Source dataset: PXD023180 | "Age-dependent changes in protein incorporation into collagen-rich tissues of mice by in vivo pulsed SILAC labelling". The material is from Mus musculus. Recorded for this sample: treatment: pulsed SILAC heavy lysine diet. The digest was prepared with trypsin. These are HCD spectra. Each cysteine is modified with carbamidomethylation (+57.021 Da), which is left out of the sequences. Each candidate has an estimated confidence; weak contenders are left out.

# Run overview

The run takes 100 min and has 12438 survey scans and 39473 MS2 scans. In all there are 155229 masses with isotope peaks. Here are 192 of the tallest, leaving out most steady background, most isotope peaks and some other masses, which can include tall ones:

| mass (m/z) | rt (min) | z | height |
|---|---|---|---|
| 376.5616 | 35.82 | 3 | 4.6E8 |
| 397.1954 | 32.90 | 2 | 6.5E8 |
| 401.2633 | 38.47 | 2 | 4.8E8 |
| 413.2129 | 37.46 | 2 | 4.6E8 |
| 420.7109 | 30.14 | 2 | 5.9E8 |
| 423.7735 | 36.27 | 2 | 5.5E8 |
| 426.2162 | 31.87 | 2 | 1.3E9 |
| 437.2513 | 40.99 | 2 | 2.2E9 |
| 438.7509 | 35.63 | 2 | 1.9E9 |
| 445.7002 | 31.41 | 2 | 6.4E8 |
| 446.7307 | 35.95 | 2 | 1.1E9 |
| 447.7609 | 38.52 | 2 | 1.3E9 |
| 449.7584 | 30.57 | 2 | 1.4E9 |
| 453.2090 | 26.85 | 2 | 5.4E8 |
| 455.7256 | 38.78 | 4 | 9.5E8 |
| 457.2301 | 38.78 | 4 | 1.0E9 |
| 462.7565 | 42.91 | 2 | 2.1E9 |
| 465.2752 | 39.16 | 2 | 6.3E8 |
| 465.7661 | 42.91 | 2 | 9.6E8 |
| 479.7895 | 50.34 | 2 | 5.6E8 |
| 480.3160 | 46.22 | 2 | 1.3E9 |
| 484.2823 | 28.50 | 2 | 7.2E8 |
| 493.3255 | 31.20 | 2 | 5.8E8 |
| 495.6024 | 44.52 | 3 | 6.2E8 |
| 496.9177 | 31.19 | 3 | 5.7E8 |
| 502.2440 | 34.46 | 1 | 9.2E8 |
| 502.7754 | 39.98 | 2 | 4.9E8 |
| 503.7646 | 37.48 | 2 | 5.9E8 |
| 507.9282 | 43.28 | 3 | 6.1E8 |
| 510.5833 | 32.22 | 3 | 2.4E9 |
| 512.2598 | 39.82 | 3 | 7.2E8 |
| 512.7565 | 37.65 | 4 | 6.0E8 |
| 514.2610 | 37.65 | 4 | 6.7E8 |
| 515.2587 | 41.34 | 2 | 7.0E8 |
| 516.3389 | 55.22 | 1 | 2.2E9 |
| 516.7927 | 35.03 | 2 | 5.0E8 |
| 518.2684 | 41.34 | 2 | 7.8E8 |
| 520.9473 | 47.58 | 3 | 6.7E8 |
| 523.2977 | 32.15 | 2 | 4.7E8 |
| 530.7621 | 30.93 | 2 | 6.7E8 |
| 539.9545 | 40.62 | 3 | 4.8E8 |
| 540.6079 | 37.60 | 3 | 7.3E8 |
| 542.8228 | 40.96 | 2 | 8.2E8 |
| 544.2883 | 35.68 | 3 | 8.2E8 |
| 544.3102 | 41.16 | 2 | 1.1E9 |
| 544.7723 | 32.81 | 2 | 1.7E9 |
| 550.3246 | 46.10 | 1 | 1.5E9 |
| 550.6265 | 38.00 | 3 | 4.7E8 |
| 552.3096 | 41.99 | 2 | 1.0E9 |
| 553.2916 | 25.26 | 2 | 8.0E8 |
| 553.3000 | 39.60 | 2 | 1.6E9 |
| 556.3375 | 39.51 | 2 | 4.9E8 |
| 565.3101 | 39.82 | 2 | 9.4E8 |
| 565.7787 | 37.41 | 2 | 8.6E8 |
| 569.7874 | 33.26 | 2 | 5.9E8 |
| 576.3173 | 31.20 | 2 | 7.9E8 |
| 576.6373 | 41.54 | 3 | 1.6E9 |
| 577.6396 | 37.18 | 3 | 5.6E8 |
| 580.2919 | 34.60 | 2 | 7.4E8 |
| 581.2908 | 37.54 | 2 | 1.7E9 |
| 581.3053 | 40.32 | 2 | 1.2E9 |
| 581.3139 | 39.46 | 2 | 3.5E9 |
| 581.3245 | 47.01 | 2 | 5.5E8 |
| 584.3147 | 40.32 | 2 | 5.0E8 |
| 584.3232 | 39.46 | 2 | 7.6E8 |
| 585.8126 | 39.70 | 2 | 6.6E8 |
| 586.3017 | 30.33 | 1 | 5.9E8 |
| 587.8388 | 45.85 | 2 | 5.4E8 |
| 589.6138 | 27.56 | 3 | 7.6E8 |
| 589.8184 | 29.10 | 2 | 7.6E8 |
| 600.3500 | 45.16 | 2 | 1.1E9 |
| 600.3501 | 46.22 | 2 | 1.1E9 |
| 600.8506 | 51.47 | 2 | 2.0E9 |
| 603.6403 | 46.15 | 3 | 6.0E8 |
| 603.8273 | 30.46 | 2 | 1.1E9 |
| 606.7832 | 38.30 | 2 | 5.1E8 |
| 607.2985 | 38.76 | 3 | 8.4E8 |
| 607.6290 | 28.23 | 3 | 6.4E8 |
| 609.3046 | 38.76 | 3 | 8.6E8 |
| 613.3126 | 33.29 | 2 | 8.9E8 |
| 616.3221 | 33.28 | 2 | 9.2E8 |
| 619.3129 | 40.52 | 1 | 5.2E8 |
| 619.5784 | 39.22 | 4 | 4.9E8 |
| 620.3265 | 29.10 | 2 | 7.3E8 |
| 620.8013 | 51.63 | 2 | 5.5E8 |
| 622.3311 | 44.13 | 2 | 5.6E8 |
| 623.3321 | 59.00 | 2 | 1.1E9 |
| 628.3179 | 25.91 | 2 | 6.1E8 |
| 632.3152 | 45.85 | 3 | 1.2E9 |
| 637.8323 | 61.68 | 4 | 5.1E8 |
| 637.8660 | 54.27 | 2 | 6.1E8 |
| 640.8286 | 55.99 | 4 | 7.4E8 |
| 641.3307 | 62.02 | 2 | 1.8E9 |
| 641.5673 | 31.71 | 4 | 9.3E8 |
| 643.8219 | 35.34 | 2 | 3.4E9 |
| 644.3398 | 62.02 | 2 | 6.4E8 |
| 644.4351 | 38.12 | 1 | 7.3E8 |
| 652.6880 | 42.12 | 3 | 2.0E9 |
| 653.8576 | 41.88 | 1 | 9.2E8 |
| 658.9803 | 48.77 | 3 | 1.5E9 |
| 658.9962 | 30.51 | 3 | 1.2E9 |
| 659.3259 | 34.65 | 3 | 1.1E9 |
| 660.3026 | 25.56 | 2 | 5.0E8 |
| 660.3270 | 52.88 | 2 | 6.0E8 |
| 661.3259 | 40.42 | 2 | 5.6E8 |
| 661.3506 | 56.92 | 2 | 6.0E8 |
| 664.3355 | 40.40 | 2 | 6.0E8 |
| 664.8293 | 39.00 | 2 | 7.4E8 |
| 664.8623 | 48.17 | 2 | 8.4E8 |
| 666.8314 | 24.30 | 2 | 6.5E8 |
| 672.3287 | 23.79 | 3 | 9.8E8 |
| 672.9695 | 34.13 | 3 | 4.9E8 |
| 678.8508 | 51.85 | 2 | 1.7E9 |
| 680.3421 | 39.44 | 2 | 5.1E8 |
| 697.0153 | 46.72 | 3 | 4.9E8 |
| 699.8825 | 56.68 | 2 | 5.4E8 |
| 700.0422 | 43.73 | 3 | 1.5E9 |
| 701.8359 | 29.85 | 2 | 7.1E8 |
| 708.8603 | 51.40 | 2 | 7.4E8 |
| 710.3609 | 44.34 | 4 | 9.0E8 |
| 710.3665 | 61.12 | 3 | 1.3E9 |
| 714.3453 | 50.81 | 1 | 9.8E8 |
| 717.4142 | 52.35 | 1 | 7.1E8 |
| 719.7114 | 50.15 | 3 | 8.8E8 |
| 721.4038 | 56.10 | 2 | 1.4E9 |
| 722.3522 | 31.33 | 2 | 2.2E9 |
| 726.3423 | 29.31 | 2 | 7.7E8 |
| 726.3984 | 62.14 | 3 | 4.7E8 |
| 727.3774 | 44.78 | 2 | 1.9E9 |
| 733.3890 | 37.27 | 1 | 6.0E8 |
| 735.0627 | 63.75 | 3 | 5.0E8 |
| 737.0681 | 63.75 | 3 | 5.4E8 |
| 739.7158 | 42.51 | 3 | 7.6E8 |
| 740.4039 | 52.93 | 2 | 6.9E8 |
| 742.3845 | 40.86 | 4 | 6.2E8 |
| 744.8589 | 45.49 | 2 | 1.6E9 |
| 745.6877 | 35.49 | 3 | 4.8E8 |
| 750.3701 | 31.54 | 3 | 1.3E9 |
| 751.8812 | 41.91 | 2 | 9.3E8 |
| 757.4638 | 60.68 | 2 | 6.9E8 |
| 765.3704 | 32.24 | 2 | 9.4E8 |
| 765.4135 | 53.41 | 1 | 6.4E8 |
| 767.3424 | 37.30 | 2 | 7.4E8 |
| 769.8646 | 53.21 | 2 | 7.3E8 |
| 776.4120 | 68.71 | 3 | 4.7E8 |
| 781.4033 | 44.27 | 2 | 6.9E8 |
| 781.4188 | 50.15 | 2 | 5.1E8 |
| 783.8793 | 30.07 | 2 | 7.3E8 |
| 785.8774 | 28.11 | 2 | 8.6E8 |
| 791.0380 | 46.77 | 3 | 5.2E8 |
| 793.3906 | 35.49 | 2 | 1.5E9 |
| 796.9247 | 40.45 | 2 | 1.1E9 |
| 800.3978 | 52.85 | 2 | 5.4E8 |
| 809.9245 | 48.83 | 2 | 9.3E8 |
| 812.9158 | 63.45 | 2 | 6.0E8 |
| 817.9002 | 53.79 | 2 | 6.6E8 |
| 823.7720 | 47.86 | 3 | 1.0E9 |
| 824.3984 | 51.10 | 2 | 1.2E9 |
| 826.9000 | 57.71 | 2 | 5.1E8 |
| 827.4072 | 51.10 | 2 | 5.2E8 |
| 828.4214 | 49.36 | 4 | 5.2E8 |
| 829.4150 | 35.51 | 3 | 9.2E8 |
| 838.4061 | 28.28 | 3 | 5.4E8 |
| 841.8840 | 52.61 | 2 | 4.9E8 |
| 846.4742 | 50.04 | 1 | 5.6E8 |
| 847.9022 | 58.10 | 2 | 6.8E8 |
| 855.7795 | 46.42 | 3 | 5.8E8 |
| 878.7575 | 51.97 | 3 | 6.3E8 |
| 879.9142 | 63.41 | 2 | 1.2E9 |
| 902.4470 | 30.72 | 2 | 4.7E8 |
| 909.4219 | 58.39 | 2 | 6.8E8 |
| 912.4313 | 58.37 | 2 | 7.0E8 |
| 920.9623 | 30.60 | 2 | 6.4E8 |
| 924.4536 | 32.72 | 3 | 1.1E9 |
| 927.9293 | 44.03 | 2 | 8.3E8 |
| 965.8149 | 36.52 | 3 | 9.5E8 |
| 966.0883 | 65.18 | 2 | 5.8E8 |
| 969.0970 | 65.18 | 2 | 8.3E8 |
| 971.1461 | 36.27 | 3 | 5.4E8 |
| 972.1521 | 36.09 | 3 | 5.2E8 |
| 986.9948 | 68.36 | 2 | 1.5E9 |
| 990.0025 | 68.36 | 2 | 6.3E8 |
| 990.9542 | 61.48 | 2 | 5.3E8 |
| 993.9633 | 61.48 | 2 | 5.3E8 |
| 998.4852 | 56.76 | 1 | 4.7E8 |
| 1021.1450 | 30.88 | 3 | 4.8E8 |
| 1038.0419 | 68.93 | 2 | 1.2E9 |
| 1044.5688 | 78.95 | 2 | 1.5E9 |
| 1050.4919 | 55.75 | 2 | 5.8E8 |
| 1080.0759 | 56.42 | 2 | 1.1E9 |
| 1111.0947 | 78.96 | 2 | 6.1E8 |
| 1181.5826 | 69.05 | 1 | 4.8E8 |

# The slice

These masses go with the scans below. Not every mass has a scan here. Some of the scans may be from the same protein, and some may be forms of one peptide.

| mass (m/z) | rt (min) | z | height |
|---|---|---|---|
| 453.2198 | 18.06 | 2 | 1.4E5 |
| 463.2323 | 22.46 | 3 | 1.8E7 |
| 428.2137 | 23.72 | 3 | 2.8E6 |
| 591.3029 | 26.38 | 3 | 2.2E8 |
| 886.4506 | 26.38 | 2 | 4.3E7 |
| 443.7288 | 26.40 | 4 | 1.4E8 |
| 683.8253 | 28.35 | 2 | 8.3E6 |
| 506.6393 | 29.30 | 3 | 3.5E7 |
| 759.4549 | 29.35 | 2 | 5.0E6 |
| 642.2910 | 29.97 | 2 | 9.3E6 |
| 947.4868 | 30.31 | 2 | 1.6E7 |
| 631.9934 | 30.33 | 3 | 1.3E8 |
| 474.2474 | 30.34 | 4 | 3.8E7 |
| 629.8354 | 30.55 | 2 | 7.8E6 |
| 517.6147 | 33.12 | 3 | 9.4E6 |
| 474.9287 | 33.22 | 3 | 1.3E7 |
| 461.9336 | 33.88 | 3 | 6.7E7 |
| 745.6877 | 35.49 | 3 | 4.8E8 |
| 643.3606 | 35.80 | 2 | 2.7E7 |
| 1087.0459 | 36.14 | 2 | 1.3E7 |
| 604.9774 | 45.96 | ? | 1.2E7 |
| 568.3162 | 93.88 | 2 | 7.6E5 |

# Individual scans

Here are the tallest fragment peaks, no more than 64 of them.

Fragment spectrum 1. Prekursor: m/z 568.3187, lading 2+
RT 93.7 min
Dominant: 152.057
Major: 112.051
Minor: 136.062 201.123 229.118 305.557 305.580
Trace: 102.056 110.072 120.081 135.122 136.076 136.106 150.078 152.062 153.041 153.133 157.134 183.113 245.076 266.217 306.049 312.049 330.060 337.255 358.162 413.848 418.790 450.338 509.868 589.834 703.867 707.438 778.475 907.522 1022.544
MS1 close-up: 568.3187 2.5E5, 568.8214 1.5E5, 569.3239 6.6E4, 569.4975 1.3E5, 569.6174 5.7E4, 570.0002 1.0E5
Identified fragments:
- y1 +K[Label:13C(6)], 153.13
- y2 +L, 266.22
- y3 +A, 337.26
- y4 +L, 450.34
- y6 +EQ, 707.44
- y7 +A, 778.48
- y8 +E, 907.52
- y9 +D, 1022.54
- b2 +LD, 229.12
- b3 +E, 358.16
- y1-H2O, 135.12
- y1-NH3, 136.11
- a2, 201.12
- Imm-E, 102.06
First choice: LDEAEQLALK[Label:13C(6)]
How sure: tentative
Lower-ranked matches: LDEAEQIALK[Label:13C(6)] - tentative
Mass alone cannot separate the I and L versions.
Source protein: Myosin-4 (Myh4, Q5SX39) (or a close relative)

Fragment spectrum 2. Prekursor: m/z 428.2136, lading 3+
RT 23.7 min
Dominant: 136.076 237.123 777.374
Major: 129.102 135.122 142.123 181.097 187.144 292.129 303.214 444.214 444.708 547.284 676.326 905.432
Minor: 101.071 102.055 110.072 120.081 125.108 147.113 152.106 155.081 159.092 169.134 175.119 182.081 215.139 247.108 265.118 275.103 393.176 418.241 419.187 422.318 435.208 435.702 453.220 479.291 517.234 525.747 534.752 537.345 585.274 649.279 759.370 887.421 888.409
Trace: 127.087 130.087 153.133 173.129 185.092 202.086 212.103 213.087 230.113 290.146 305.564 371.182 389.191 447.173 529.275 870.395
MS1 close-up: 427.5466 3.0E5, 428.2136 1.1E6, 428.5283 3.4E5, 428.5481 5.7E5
Identified fragments:
- y1 +K, 147.11
- y2 +R, 303.21
- y3 +D, 418.24
- y4 +E, 547.28
- y5 +E, 676.33
- y6 +T, 777.37
- y6(2+), 389.19
- y7 +Q, 905.43
- y7(2+), 453.22
- y8(2+) +Y, 534.75
- y9(2+) +T, 585.27
- b2 +LT, 215.14
- y1-H2O, 129.10
- y1-NH3, 130.09
- y4-H2O, 529.28
- y6-H2O, 759.37
- y7-H2O, 887.42
- y7-NH3, 888.41
- y7-H2O(2+), 444.21
- y7-NH3(2+), 444.71
- y8-H2O(2+), 525.75
- a2, 187.14
- internal QT-H2O, 212.10
- internal QT, 230.11
- internal TY-CO, 237.12
- internal TY-H2O, 247.11
- internal TY, 265.12
- internal YQ, 292.13
- internal TYQ, 393.18
- Imm-Q, 101.07
- Imm-E, 102.06
- Imm-Y, 136.08
First choice: LTYQTEEDRK
How sure: confident
Source protein: Myosin-4 (Myh4, Q5SX39) (or a close relative)

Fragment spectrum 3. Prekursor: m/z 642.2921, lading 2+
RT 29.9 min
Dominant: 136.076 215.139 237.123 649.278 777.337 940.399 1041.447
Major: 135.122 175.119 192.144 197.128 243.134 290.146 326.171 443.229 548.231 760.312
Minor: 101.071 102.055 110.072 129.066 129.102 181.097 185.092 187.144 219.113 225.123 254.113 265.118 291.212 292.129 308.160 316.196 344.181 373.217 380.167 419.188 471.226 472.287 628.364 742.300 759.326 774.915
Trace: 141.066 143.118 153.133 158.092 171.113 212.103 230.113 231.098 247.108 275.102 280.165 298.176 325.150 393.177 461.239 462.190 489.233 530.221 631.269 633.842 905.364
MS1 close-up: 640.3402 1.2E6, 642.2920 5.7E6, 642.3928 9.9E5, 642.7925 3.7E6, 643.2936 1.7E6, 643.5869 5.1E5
Identified fragments:
- y1 +R, 175.12
- y2 +D, 290.15
- y3 +E, 419.19
- y4 +E, 548.23
- y5 +T, 649.28
- y6 +Q, 777.34
- y7 +Y, 940.40
- y8 +T, 1041.45
- b2 +EL, 243.13
- b3 +T, 344.18
- y1-NH3, 158.09
- y4-H2O, 530.22
- y5-H2O, 631.27
- y6-H2O, 759.33
- y6-NH3, 760.31
- y6-H2O(2+), 380.17
- y7-NH3(2+), 462.19
- b2-H2O, 225.12
- b3-H2O, 326.17
- b4-H2O, 489.23
- a1, 102.06
- a2, 215.14
- internal QT-H2O, 212.10
- internal QT, 230.11
- internal TE, 231.10
- internal TY-CO, 237.12
- internal TY-H2O, 247.11
- internal TY, 265.12
- internal YQ, 292.13
- internal TYQ, 393.18
- Imm-Q, 101.07
- Imm-Y, 136.08
First choice: ELTYQTEEDR
How sure: confident
Source protein: Myosin-4 (Myh4, Q5SX39) (or a close relative)

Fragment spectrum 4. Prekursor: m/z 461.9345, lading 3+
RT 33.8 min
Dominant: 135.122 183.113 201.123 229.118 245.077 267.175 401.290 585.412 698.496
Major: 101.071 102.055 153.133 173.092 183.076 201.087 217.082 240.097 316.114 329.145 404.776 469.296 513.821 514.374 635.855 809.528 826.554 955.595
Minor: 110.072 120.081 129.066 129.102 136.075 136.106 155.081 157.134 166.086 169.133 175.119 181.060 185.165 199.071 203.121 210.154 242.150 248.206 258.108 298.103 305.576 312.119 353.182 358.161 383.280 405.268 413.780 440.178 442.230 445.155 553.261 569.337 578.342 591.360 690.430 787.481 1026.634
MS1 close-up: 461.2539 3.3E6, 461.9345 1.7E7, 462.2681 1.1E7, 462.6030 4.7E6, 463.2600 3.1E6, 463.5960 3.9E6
Identified fragments:
- y1 +K[Label:13C(6)], 153.13
- y2 +G, 210.15
- y3 +G, 267.18
- y4 +K[Label:13C(6)], 401.29
- y5 +L, 514.37
- y6 +A, 585.41
- y7 +L, 698.50
- y8 +Q, 826.55
- y8(2+), 413.78
- y9 +E, 955.60
- y10 +A, 1026.63
- y10(2+), 513.82
- y11(2+) +E, 578.34
- y12(2+) +D, 635.86
- b2 +LD, 229.12
- b3 +E, 358.16
- y1-H2O, 135.12
- y1-NH3, 136.11
- y4-H2O, 383.28
- y8-NH3, 809.53
- y8-NH3(2+), 405.27
- y9-H2O(2+), 469.30
- y11-H2O(2+), 569.34
- a2, 201.12
- internal EA-CO, 173.09
- internal EA-H2O, 183.08
- internal EA, 201.09
- internal DE-CO, 217.08
- internal EQ-H2O, 240.10
- internal QL, 242.15
- internal DE, 245.08
- internal LK[Label:13C(6)], 248.21
- internal EQ, 258.11
- internal DEA-H2O, 298.10
- internal DEA, 316.11
- internal AEQ, 329.15
- internal AEQL, 442.23
- internal DEAE, 445.16
- Imm-Q, 101.07
- Imm-E, 102.06
First choice: LDEAEQLALK[Label:13C(6)]GGK[Label:13C(6)]
How sure: tentative
Lower-ranked matches: LDEAEQIALK[Label:13C(6)]GGK[Label:13C(6)] - tentative
Mass alone cannot separate the I and L versions.
Source protein: Myosin-4 (Myh4, Q5SX39) (or a close relative)

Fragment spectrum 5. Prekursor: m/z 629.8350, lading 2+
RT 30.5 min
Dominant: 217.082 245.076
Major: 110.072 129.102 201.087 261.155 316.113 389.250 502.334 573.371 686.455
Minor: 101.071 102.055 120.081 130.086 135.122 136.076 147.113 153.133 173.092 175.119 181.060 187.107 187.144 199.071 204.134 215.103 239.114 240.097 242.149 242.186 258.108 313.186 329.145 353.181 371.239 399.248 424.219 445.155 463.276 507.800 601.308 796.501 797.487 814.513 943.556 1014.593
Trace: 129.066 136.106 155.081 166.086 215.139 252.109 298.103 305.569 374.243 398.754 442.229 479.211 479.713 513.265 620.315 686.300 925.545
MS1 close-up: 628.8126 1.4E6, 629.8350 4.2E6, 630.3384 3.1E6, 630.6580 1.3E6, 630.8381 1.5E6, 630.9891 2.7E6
Identified fragments:
- y1 +K, 147.11
- y2 +G, 204.13
- y3 +G, 261.16
- y4 +K, 389.25
- y5 +L, 502.33
- y6 +A, 573.37
- y7 +L, 686.46
- y8 +Q, 814.51
- y9 +E, 943.56
- y10 +A, 1014.59
- y10(2+), 507.80
- b2 +DE, 245.08
- b3 +A, 316.11
- b4 +E, 445.16
- b6 +QL, 686.30
- y1-H2O, 129.10
- y1-NH3, 130.09
- y2-NH3, 187.11
- y4-H2O, 371.24
- y8-NH3, 797.49
- y8-NH3(2+), 399.25
- y9-H2O, 925.55
- y9-H2O(2+), 463.28
- b3-H2O, 298.10
- a2, 217.08
- internal EA-CO, 173.09
- internal EA, 201.09
- internal EQ-H2O, 240.10
- internal QL, 242.15
- internal LK, 242.19
- internal EQ, 258.11
- internal QLA, 313.19
- internal AEQ, 329.15
- internal AEQL, 442.23
- Imm-Q, 101.07
- Imm-E, 102.06
First choice: DEAEQLALKGGK
How sure: tentative
Lower-ranked matches: DEAEQIALKGGK - tentative
Mass alone cannot separate the I and L versions.
Source protein: Myosin-4 (Myh4, Q5SX39) (or a close relative)

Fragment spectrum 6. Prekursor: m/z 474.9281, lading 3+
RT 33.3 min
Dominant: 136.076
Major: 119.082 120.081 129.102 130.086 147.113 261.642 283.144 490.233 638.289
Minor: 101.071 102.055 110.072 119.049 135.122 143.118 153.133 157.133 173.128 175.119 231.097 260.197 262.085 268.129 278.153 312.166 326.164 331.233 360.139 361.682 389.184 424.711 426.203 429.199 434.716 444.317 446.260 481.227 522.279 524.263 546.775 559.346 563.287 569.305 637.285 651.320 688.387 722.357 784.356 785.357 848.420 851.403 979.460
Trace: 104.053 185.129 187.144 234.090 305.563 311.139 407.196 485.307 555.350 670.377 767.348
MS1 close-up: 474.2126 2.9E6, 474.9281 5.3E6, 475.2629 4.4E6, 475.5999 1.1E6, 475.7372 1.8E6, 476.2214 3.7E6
Identified fragments:
- y1 +K, 147.11
- y2 +L, 260.20
- y3 +A, 331.23
- y4 +L, 444.32
- b4, 522.28
- b4(2+), 261.64
- b5 +E, 651.32
- b5(2+), 326.16
- b6 +A, 722.36
- b6(2+), 361.68
- b7 +E, 851.40
- b7(2+), 426.20
- b8 +Q, 979.46
- b8(2+), 490.23
- b9(2+) +L, 546.78
- y1-H2O, 129.10
- y1-NH3, 130.09
- y5-NH3, 555.35
- b8-H2O(2+), 481.23
- internal LDEA, 429.20
- Imm-Q, 101.07
- Imm-E, 102.06
- Imm-H, 110.07
First choice: HRLDEAEQLALK
How sure: tentative
Lower-ranked matches: HRLDEAEQIALK - tentative
Mass alone cannot separate the I and L versions.
Source protein: Myosin-4 (Myh4, Q5SX39) (or a close relative)

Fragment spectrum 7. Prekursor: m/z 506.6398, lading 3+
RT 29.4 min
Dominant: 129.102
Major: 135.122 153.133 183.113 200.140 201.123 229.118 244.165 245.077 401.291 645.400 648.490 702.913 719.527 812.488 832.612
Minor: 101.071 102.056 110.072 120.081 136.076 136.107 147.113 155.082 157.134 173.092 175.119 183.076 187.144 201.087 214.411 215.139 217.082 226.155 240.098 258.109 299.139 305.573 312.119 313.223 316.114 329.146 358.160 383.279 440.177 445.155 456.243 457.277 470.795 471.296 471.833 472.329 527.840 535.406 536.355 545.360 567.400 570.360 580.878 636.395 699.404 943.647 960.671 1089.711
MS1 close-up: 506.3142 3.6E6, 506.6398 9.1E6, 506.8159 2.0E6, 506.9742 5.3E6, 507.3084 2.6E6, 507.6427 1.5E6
Identified fragments:
- y1 +K[Label:13C(6)], 153.13
- y4 +GGK[Label:13C(6)], 401.29
- y5 +K[Label:13C(6)], 535.41
- y6 +L, 648.49
- y7 +A, 719.53
- y8 +L, 832.61
- y9 +Q, 960.67
- y10 +E, 1089.71
- y10(2+), 545.36
- y11(2+) +A, 580.88
- y12(2+) +E, 645.40
- y13(2+) +D, 702.91
- b2 +LD, 229.12
- b3 +E, 358.16
- y1-H2O, 135.12
- y1-NH3, 136.11
- y4-H2O, 383.28
- y9-NH3, 943.65
- y9-NH3(2+), 472.33
- y10-H2O(2+), 536.36
- y12-H2O(2+), 636.40
- a2, 201.12
- internal DEA, 316.11
- internal AEQ, 329.15
- internal DEAE, 445.16
- Imm-Q, 101.07
- Imm-E, 102.06
First choice: LDEAEQLALK[Label:13C(6)]GGK[Label:13C(6)]K[Label:13C(6)]
How sure: tentative
Lower-ranked matches: LDEAEQIALK[Label:13C(6)]GGK[Label:13C(6)]K[Label:13C(6)] - tentative
Mass alone cannot separate the I and L versions.
Source protein: Myosin-4 (Myh4, Q5SX39) (or a close relative)

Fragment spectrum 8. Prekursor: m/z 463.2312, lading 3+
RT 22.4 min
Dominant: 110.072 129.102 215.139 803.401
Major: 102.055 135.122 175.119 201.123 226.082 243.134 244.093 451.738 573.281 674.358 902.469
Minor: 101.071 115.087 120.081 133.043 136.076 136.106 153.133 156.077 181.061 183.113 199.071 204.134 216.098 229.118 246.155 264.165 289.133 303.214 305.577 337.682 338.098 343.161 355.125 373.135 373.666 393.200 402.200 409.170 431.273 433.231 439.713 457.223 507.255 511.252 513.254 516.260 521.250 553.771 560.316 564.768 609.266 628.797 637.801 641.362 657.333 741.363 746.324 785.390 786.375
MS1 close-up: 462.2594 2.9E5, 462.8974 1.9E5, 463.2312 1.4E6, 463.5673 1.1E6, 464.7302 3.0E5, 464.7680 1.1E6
Identified fragments:
- y1 +R, 175.12
- y2 +K, 303.21
- y3 +Q, 431.27
- y4 +E, 560.32
- y5 +N, 674.36
- y5(2+), 337.68
- y6 +E, 803.40
- y6(2+), 402.20
- y7 +V, 902.47
- y7(2+), 451.74
- y8(2+) +E, 516.26
- y9(2+) +N, 573.28
- y10(2+) +E, 637.80
- b2 +LE, 243.13
- y5-NH3, 657.33
- y6-H2O, 785.39
- y6-NH3, 786.38
- y6-H2O(2+), 393.20
- y8-H2O(2+), 507.26
- y9-NH3(2+), 564.77
- y10-H2O(2+), 628.80
- a2, 215.14
- internal NEV, 343.16
- internal ENE-H2O, 355.13
- internal ENE, 373.14
- Imm-Q, 101.07
- Imm-E, 102.06
First choice: LENEVENEQKR
How sure: confident
Source protein: Myosin-4 (Myh4, Q5SX39)

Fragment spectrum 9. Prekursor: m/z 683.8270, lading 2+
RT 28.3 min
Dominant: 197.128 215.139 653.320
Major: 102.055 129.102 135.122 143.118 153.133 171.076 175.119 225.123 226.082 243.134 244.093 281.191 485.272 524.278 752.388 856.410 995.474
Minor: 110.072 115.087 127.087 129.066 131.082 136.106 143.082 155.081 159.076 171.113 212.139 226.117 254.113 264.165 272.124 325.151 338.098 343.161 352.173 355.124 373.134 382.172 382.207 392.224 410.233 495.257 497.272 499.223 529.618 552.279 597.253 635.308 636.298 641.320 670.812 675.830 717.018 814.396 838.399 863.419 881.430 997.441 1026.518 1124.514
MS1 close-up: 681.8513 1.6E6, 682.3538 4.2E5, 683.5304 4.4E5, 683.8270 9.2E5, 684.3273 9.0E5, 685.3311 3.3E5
Identified fragments:
- y1 +K[Label:13C(6)], 153.13
- y2 +Q, 281.19
- y3 +E, 410.23
- y4 +N, 524.28
- y5 +E, 653.32
- y6 +V, 752.39
- y7 +E, 881.43
- y8 +N, 995.47
- y9 +E, 1124.51
- b2 +EL, 243.13
- y1-H2O, 135.12
- y1-NH3, 136.11
- y2-NH3, 264.17
- y3-H2O, 392.22
- y5-H2O, 635.31
- y5-NH3, 636.30
- y7-H2O, 863.42
- b2-H2O, 225.12
- b5-H2O, 597.25
- a1, 102.06
- a2, 215.14
- internal EN-H2O, 226.08
- internal EN, 244.09
- internal NEV-H2O, 325.15
- internal NEV, 343.16
- internal ENE-H2O, 355.12
- internal ENE, 373.13
First choice: ELENEVENEQK[Label:13C(6)]
How sure: confident
Source protein: Myosin-4 (Myh4, Q5SX39)

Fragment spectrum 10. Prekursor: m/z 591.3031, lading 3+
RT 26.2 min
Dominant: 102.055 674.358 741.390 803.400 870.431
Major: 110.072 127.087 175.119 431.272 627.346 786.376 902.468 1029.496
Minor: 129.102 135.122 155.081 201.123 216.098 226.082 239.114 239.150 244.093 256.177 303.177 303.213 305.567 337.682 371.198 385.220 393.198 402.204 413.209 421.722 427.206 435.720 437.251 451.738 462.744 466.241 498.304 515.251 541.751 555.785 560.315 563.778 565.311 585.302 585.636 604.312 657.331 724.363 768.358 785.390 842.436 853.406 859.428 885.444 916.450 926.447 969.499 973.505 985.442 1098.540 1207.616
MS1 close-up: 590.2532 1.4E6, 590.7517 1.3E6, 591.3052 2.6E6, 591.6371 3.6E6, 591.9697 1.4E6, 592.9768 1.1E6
Against scan 8, the neutral mass is about 384.22 Da heavier. The peaks in common include that scan's y3, y4, y5, y5(2+), y6, y6(2+), y7 and y7(2+). Moved by the same mass: scan 8's b2 to 627.35 (b5 here).
Identified fragments:
- y1 +R, 175.12
- y2 +K, 303.21
- y3 +Q, 431.27
- y4 +E, 560.32
- y5 +N, 674.36
- y5(2+), 337.68
- y6 +E, 803.40
- y6(2+), 402.20
- y7 +V, 902.47
- y7(2+), 451.74
- b2 +VR, 256.18
- b3 +E, 385.22
- b4 +L, 498.30
- b5 +E, 627.35
- b6 +N, 741.39
- b6(2+), 371.20
- b7 +E, 870.43
- b7(2+), 435.72
- b8 +V, 969.50
- b9 +E, 1098.54
- y5-NH3, 657.33
- y6-H2O, 785.39
- y6-NH3, 786.38
- y6-H2O(2+), 393.20
- y7-NH3, 885.44
- b2-NH3, 239.15
- b6-NH3, 724.36
- b7-NH3, 853.41
- b7-NH3(2+), 427.21
- a7, 842.44
- p-H2O(3+), 585.30
- internal EN-CO, 216.10
- internal EN-H2O, 226.08
- internal EN, 244.09
- Imm-E, 102.06
- p-H2O(3+) 13C, 585.64
First choice: VRELENEVENEQKR
How sure: confident
Source protein: Myosin-4 (Myh4, Q5SX39)

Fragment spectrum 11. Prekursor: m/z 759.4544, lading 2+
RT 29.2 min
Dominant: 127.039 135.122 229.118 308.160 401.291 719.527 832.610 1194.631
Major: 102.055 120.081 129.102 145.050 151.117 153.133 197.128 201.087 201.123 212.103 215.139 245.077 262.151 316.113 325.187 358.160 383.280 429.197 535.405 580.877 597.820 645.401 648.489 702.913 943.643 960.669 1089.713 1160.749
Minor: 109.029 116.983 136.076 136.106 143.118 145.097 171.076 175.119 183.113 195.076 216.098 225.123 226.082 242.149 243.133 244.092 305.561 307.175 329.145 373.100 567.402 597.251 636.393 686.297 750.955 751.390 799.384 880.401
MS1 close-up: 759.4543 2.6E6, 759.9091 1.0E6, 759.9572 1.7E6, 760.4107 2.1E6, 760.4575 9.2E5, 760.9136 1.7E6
Identified fragments:
- y1 +K[Label:13C(6)], 153.13
- y4 +GGK[Label:13C(6)], 401.29
- y5 +K[Label:13C(6)], 535.41
- y6 +L, 648.49
- y7 +A, 719.53
- y8 +L, 832.61
- y9 +Q, 960.67
- y10 +E, 1089.71
- y11 +A, 1160.75
- y11(2+), 580.88
- y12(2+) +E, 645.40
- y13(2+) +D, 702.91
- b2 +LD, 229.12
- b3 +E, 358.16
- b4 +A, 429.20
- b6 +EQ, 686.30
- b7 +L, 799.38
- y1-H2O, 135.12
- y1-NH3, 136.11
- y4-H2O, 383.28
- y9-NH3, 943.64
- y12-H2O(2+), 636.39
- a2, 201.12
- internal EA, 201.09
- internal QL, 242.15
- internal DE, 245.08
- internal DEA, 316.11
- internal AEQ, 329.15
- Imm-E, 102.06
First choice: LDEAEQLALK[Label:13C(6)]GGK[Label:13C(6)]K[Label:13C(6)]
How sure: tentative
Lower-ranked matches: LDEAEQIALK[Label:13C(6)]GGK[Label:13C(6)]K[Label:13C(6)] - tentative
Mass alone cannot separate the I and L versions.
Source protein: Myosin-4 (Myh4, Q5SX39) (or a close relative)

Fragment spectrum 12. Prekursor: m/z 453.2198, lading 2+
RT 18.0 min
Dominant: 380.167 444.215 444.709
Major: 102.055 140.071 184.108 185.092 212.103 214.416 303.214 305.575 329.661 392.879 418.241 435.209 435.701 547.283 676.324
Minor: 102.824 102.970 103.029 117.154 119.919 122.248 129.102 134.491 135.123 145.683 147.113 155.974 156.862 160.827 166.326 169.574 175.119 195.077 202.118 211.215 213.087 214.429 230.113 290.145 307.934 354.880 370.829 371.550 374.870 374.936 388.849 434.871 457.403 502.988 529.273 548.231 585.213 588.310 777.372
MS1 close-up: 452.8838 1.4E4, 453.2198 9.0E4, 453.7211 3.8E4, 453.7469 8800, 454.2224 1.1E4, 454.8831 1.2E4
Compared with scan 2, the neutral mass is about 377.19 Da lighter. Shared peaks include that scan's y1, y2, y3, y4, y5 and y6.
Identified fragments:
- y1 +K, 147.11
- y2 +R, 303.21
- y3 +D, 418.24
- y4 +E, 547.28
- y5 +E, 676.32
- y6 +T, 777.37
- b2 +QT, 230.11
- b6(2+), 380.17
- y1-H2O, 129.10
- y4-H2O, 529.27
- y5-H2O(2+), 329.66
- b2-H2O, 212.10
- b2-NH3, 213.09
- b5-H2O, 585.21
- a2, 202.12
- p-H2O(2+), 444.22
- p-NH3(2+), 444.71
- Imm-E, 102.06
First choice: QTEEDRK
How sure: confident
Source protein: Myosin-4 (Myh4, Q5SX39) (or a close relative)

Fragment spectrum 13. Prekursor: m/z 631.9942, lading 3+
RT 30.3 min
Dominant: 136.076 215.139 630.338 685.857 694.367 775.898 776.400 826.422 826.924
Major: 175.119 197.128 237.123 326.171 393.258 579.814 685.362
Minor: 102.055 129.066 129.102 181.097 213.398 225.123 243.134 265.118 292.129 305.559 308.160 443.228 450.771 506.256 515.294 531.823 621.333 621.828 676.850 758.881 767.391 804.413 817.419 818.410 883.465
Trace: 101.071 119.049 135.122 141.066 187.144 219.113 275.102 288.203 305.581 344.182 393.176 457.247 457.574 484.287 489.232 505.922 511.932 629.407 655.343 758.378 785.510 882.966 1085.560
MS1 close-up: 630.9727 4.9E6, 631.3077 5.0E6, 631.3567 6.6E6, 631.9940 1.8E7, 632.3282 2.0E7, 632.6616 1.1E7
Compared with scan 3, this peptide measures about 610.39 Da heavier. Shared peaks include scan 3's b2, b3 and y1.
Identified fragments:
- y1 +R, 175.12
- y2 +L, 288.20
- y5 +KNV, 629.41
- y6 +R, 785.51
- y6(2+), 393.26
- y7(2+) +D, 450.77
- y8(2+) +E, 515.29
- y9(2+) +E, 579.81
- y10(2+) +T, 630.34
- y11(2+) +Q, 694.37
- y12(2+) +Y, 775.90
- y13(2+) +T, 826.42
- y14(2+) +L, 882.97
- b2 +EL, 243.13
- b3 +T, 344.18
- y4-NH3, 484.29
- y10-H2O(2+), 621.33
- y10-NH3(2+), 621.83
- y11-H2O(2+), 685.36
- y11-NH3(2+), 685.86
- y12-NH3(2+), 767.39
- y13-H2O(2+), 817.42
- b2-H2O, 225.12
- b3-H2O, 326.17
- b4-H2O, 489.23
- a1, 102.06
- a2, 215.14
- internal TY-CO, 237.12
- internal TY, 265.12
- internal YQ, 292.13
- internal TYQ, 393.18
- Imm-Q, 101.07
- Imm-Y, 136.08
- y12(2+) 13C, 776.40
- y13(2+) 13C, 826.92
First choice: ELTYQTEEDRKNVLR
How sure: confident
Source protein: Myosin-4 (Myh4, Q5SX39) (or a close relative)

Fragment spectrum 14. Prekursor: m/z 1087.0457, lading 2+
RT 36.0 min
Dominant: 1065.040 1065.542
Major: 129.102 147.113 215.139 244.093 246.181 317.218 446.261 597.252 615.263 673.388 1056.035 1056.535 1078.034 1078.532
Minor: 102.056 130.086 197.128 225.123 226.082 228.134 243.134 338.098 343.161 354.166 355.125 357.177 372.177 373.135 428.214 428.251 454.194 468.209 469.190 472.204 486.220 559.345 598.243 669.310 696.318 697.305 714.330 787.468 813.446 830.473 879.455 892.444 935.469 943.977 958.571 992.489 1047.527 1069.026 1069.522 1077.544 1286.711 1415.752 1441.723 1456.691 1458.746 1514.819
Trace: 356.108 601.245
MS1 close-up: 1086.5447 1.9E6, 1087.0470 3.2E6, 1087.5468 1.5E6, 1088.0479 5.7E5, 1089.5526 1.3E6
Identified fragments:
- y1 +K, 147.11
- y2 +V, 246.18
- y3 +A, 317.22
- y4 +E, 446.26
- y5 +I, 559.35
- y7 +RN[Deamidated], 830.47
- y8 +K, 958.57
- y12, 1458.75
- b2 +EL, 243.13
- b3 +E, 372.18
- b4 +N, 486.22
- b5 +E, 615.26
- b6 +V, 714.33
- y1-H2O, 129.10
- y1-NH3, 130.09
- y4-H2O, 428.25
- y7-NH3, 813.45
- y12-NH3, 1441.72
- y15-NH3(2+), 892.44
- b2-H2O, 225.12
- b3-H2O, 354.17
- b4-H2O, 468.21
- b4-NH3, 469.19
- b5-H2O, 597.25
- b6-H2O, 696.32
- b6-NH3, 697.31
- a1, 102.06
- a2, 215.14
- p-H2O(2+), 1077.54
- p-NH3(2+), 1078.03
- internal EN-H2O, 226.08
- internal EN, 244.09
- internal NEV, 343.16
- internal ENE-H2O, 355.13
- internal LEN, 357.18
- internal ENE, 373.14
- internal ENEV, 472.20
- p-NH3(2+) 13C, 1078.53
First choice: ELENEVENEQKRN[Deamidated]IEAVK via the M+1 peak
How sure: fairly confident
Source protein: Myosin-4 (Myh4, Q5SX39)

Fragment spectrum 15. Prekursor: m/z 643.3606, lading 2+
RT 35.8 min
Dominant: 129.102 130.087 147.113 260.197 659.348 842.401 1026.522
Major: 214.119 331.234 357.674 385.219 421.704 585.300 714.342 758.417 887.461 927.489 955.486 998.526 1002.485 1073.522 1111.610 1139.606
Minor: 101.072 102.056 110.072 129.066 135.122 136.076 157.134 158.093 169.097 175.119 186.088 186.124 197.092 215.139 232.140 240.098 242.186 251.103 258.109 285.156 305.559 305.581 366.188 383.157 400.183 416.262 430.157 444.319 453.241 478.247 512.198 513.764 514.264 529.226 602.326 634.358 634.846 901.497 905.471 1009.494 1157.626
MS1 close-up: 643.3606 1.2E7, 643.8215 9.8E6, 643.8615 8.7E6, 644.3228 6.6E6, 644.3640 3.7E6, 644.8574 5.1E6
Identified fragments:
- y1 +K, 147.11
- y2 +L, 260.20
- y3 +A, 331.23
- y4 +L, 444.32
- y8, 901.50
- b3 +RLD, 385.22
- b4 +E, 514.26
- b5 +A, 585.30
- b6 +E, 714.34
- b6(2+), 357.67
- b7 +Q, 842.40
- b7(2+), 421.70
- b8 +L, 955.49
- b8(2+), 478.25
- b9 +A, 1026.52
- b9(2+), 513.76
- b10 +L, 1139.61
- y1-H2O, 129.10
- y1-NH3, 130.09
- y2-H2O, 242.19
- y10-H2O, 1111.61
- b9-NH3, 1009.49
- a8, 927.49
- a9, 998.53
- p-H2O(2+), 634.36
- p-NH3(2+), 634.85
- internal EQ-H2O, 240.10
- internal EQ, 258.11
- Imm-Q, 101.07
- Imm-E, 102.06
First choice: RLDEAEQLALK
How sure: tentative
Lower-ranked matches: RLDEAEQIALK - tentative
Mass alone cannot separate the I and L versions.
Source protein: Myosin-4 (Myh4, Q5SX39) (or a close relative)

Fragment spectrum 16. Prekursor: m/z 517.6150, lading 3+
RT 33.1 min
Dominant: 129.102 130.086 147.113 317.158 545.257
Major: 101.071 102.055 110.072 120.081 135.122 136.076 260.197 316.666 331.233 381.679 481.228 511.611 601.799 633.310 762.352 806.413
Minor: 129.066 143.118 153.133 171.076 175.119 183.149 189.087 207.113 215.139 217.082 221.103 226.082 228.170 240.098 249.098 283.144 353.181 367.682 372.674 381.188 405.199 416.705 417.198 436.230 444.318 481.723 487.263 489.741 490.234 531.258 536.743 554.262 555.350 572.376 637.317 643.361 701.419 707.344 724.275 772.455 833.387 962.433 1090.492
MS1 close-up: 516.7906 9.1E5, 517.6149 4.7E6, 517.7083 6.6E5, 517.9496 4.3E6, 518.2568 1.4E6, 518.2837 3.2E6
Identified fragments:
- y1 +K, 147.11
- y2 +L, 260.20
- y3 +A, 331.23
- y4 +L, 444.32
- y5 +Q, 572.38
- y6 +E, 701.42
- y7 +A, 772.46
- y11(2+), 643.36
- b8(2+), 490.23
- b9(2+) +Q, 554.26
- y1-H2O, 129.10
- y1-NH3, 130.09
- y5-NH3, 555.35
- b2-NH3, 249.10
- b3-NH3, 405.20
- b5-NH3, 633.31
- b5-H2O(2+), 316.67
- b5-NH3(2+), 317.16
- b6-NH3, 762.35
- b6-H2O(2+), 381.19
- b6-NH3(2+), 381.68
- b7-NH3, 833.39
- b7-H2O(2+), 416.71
- b7-NH3(2+), 417.20
- b8-NH3, 962.43
- b8-H2O(2+), 481.23
- b8-NH3(2+), 481.72
- b9-NH3, 1090.49
- b9-H2O(2+), 545.26
- b10-H2O(2+), 601.80
- b11-H2O(2+), 637.32
- a1, 101.07
- p-H2O(3+), 511.61
- Imm-E, 102.06
- Imm-H, 110.07
First choice: QHRLDEAEQLALK
How sure: tentative
Lower-ranked matches: QHRLDEAEQIALK - tentative
Mass alone cannot separate the I and L versions.
Source protein: Myosin-4 (Myh4, Q5SX39) (or a close relative)

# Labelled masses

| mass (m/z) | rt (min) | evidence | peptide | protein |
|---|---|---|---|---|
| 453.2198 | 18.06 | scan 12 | QTEEDRK | Myh4 (or a close relative) |
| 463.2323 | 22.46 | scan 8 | LENEVENEQKR | Myh4 |
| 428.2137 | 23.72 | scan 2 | LTYQTEEDRK | Myh4 (or a close relative) |
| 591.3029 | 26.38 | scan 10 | VRELENEVENEQKR | Myh4 |
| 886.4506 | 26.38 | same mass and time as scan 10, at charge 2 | VRELENEVENEQKR | Myh4 |
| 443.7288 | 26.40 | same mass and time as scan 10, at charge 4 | VRELENEVENEQKR | Myh4 |
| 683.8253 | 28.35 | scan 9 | ELENEVENEQK[Label:13C(6)] | Myh4 |
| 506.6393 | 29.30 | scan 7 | LDEAEQLALK[Label:13C(6)]GGK[Label:13C(6)]K[Label:13C(6)] (I or L uncertain) | Myh4 (or a close relative) |
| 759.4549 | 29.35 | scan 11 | LDEAEQLALK[Label:13C(6)]GGK[Label:13C(6)]K[Label:13C(6)] (I or L uncertain) | Myh4 (or a close relative) |
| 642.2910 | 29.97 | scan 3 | ELTYQTEEDR | Myh4 (or a close relative) |
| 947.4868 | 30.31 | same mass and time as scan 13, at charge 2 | ELTYQTEEDRKNVLR | Myh4 (or a close relative) |
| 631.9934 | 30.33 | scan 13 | ELTYQTEEDRKNVLR | Myh4 (or a close relative) |
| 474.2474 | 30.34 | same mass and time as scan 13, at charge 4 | ELTYQTEEDRKNVLR | Myh4 (or a close relative) |
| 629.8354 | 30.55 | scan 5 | DEAEQLALKGGK (I or L uncertain) | Myh4 (or a close relative) |
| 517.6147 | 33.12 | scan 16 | QHRLDEAEQLALK (I or L uncertain) | Myh4 (or a close relative) |
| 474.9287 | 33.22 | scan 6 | HRLDEAEQLALK (I or L uncertain) | Myh4 (or a close relative) |
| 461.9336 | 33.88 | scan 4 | LDEAEQLALK[Label:13C(6)]GGK[Label:13C(6)] (I or L uncertain) | Myh4 (or a close relative) |
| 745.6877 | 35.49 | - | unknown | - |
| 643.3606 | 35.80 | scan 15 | RLDEAEQLALK (I or L uncertain) | Myh4 (or a close relative) |
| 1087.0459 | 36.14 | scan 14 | ELENEVENEQKRN[Deamidated]IEAVK via the M+1 peak | Myh4 |
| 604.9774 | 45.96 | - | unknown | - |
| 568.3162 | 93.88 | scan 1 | LDEAEQLALK[Label:13C(6)] (I or L uncertain) | Myh4 (or a close relative) |

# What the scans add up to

- Scans 1, 2, 3, 4, 5, 6, 7, 8, 9, 10, 11, 12, 13, 14, 15 and 16: 15 peptides of Myosin-4 (Myh4, Q5SX39). These scans cover residues 1798-1814, 1823-1842 and 1853-1867 of its 1939 residues. 11 of the peptides could also come from a close relative.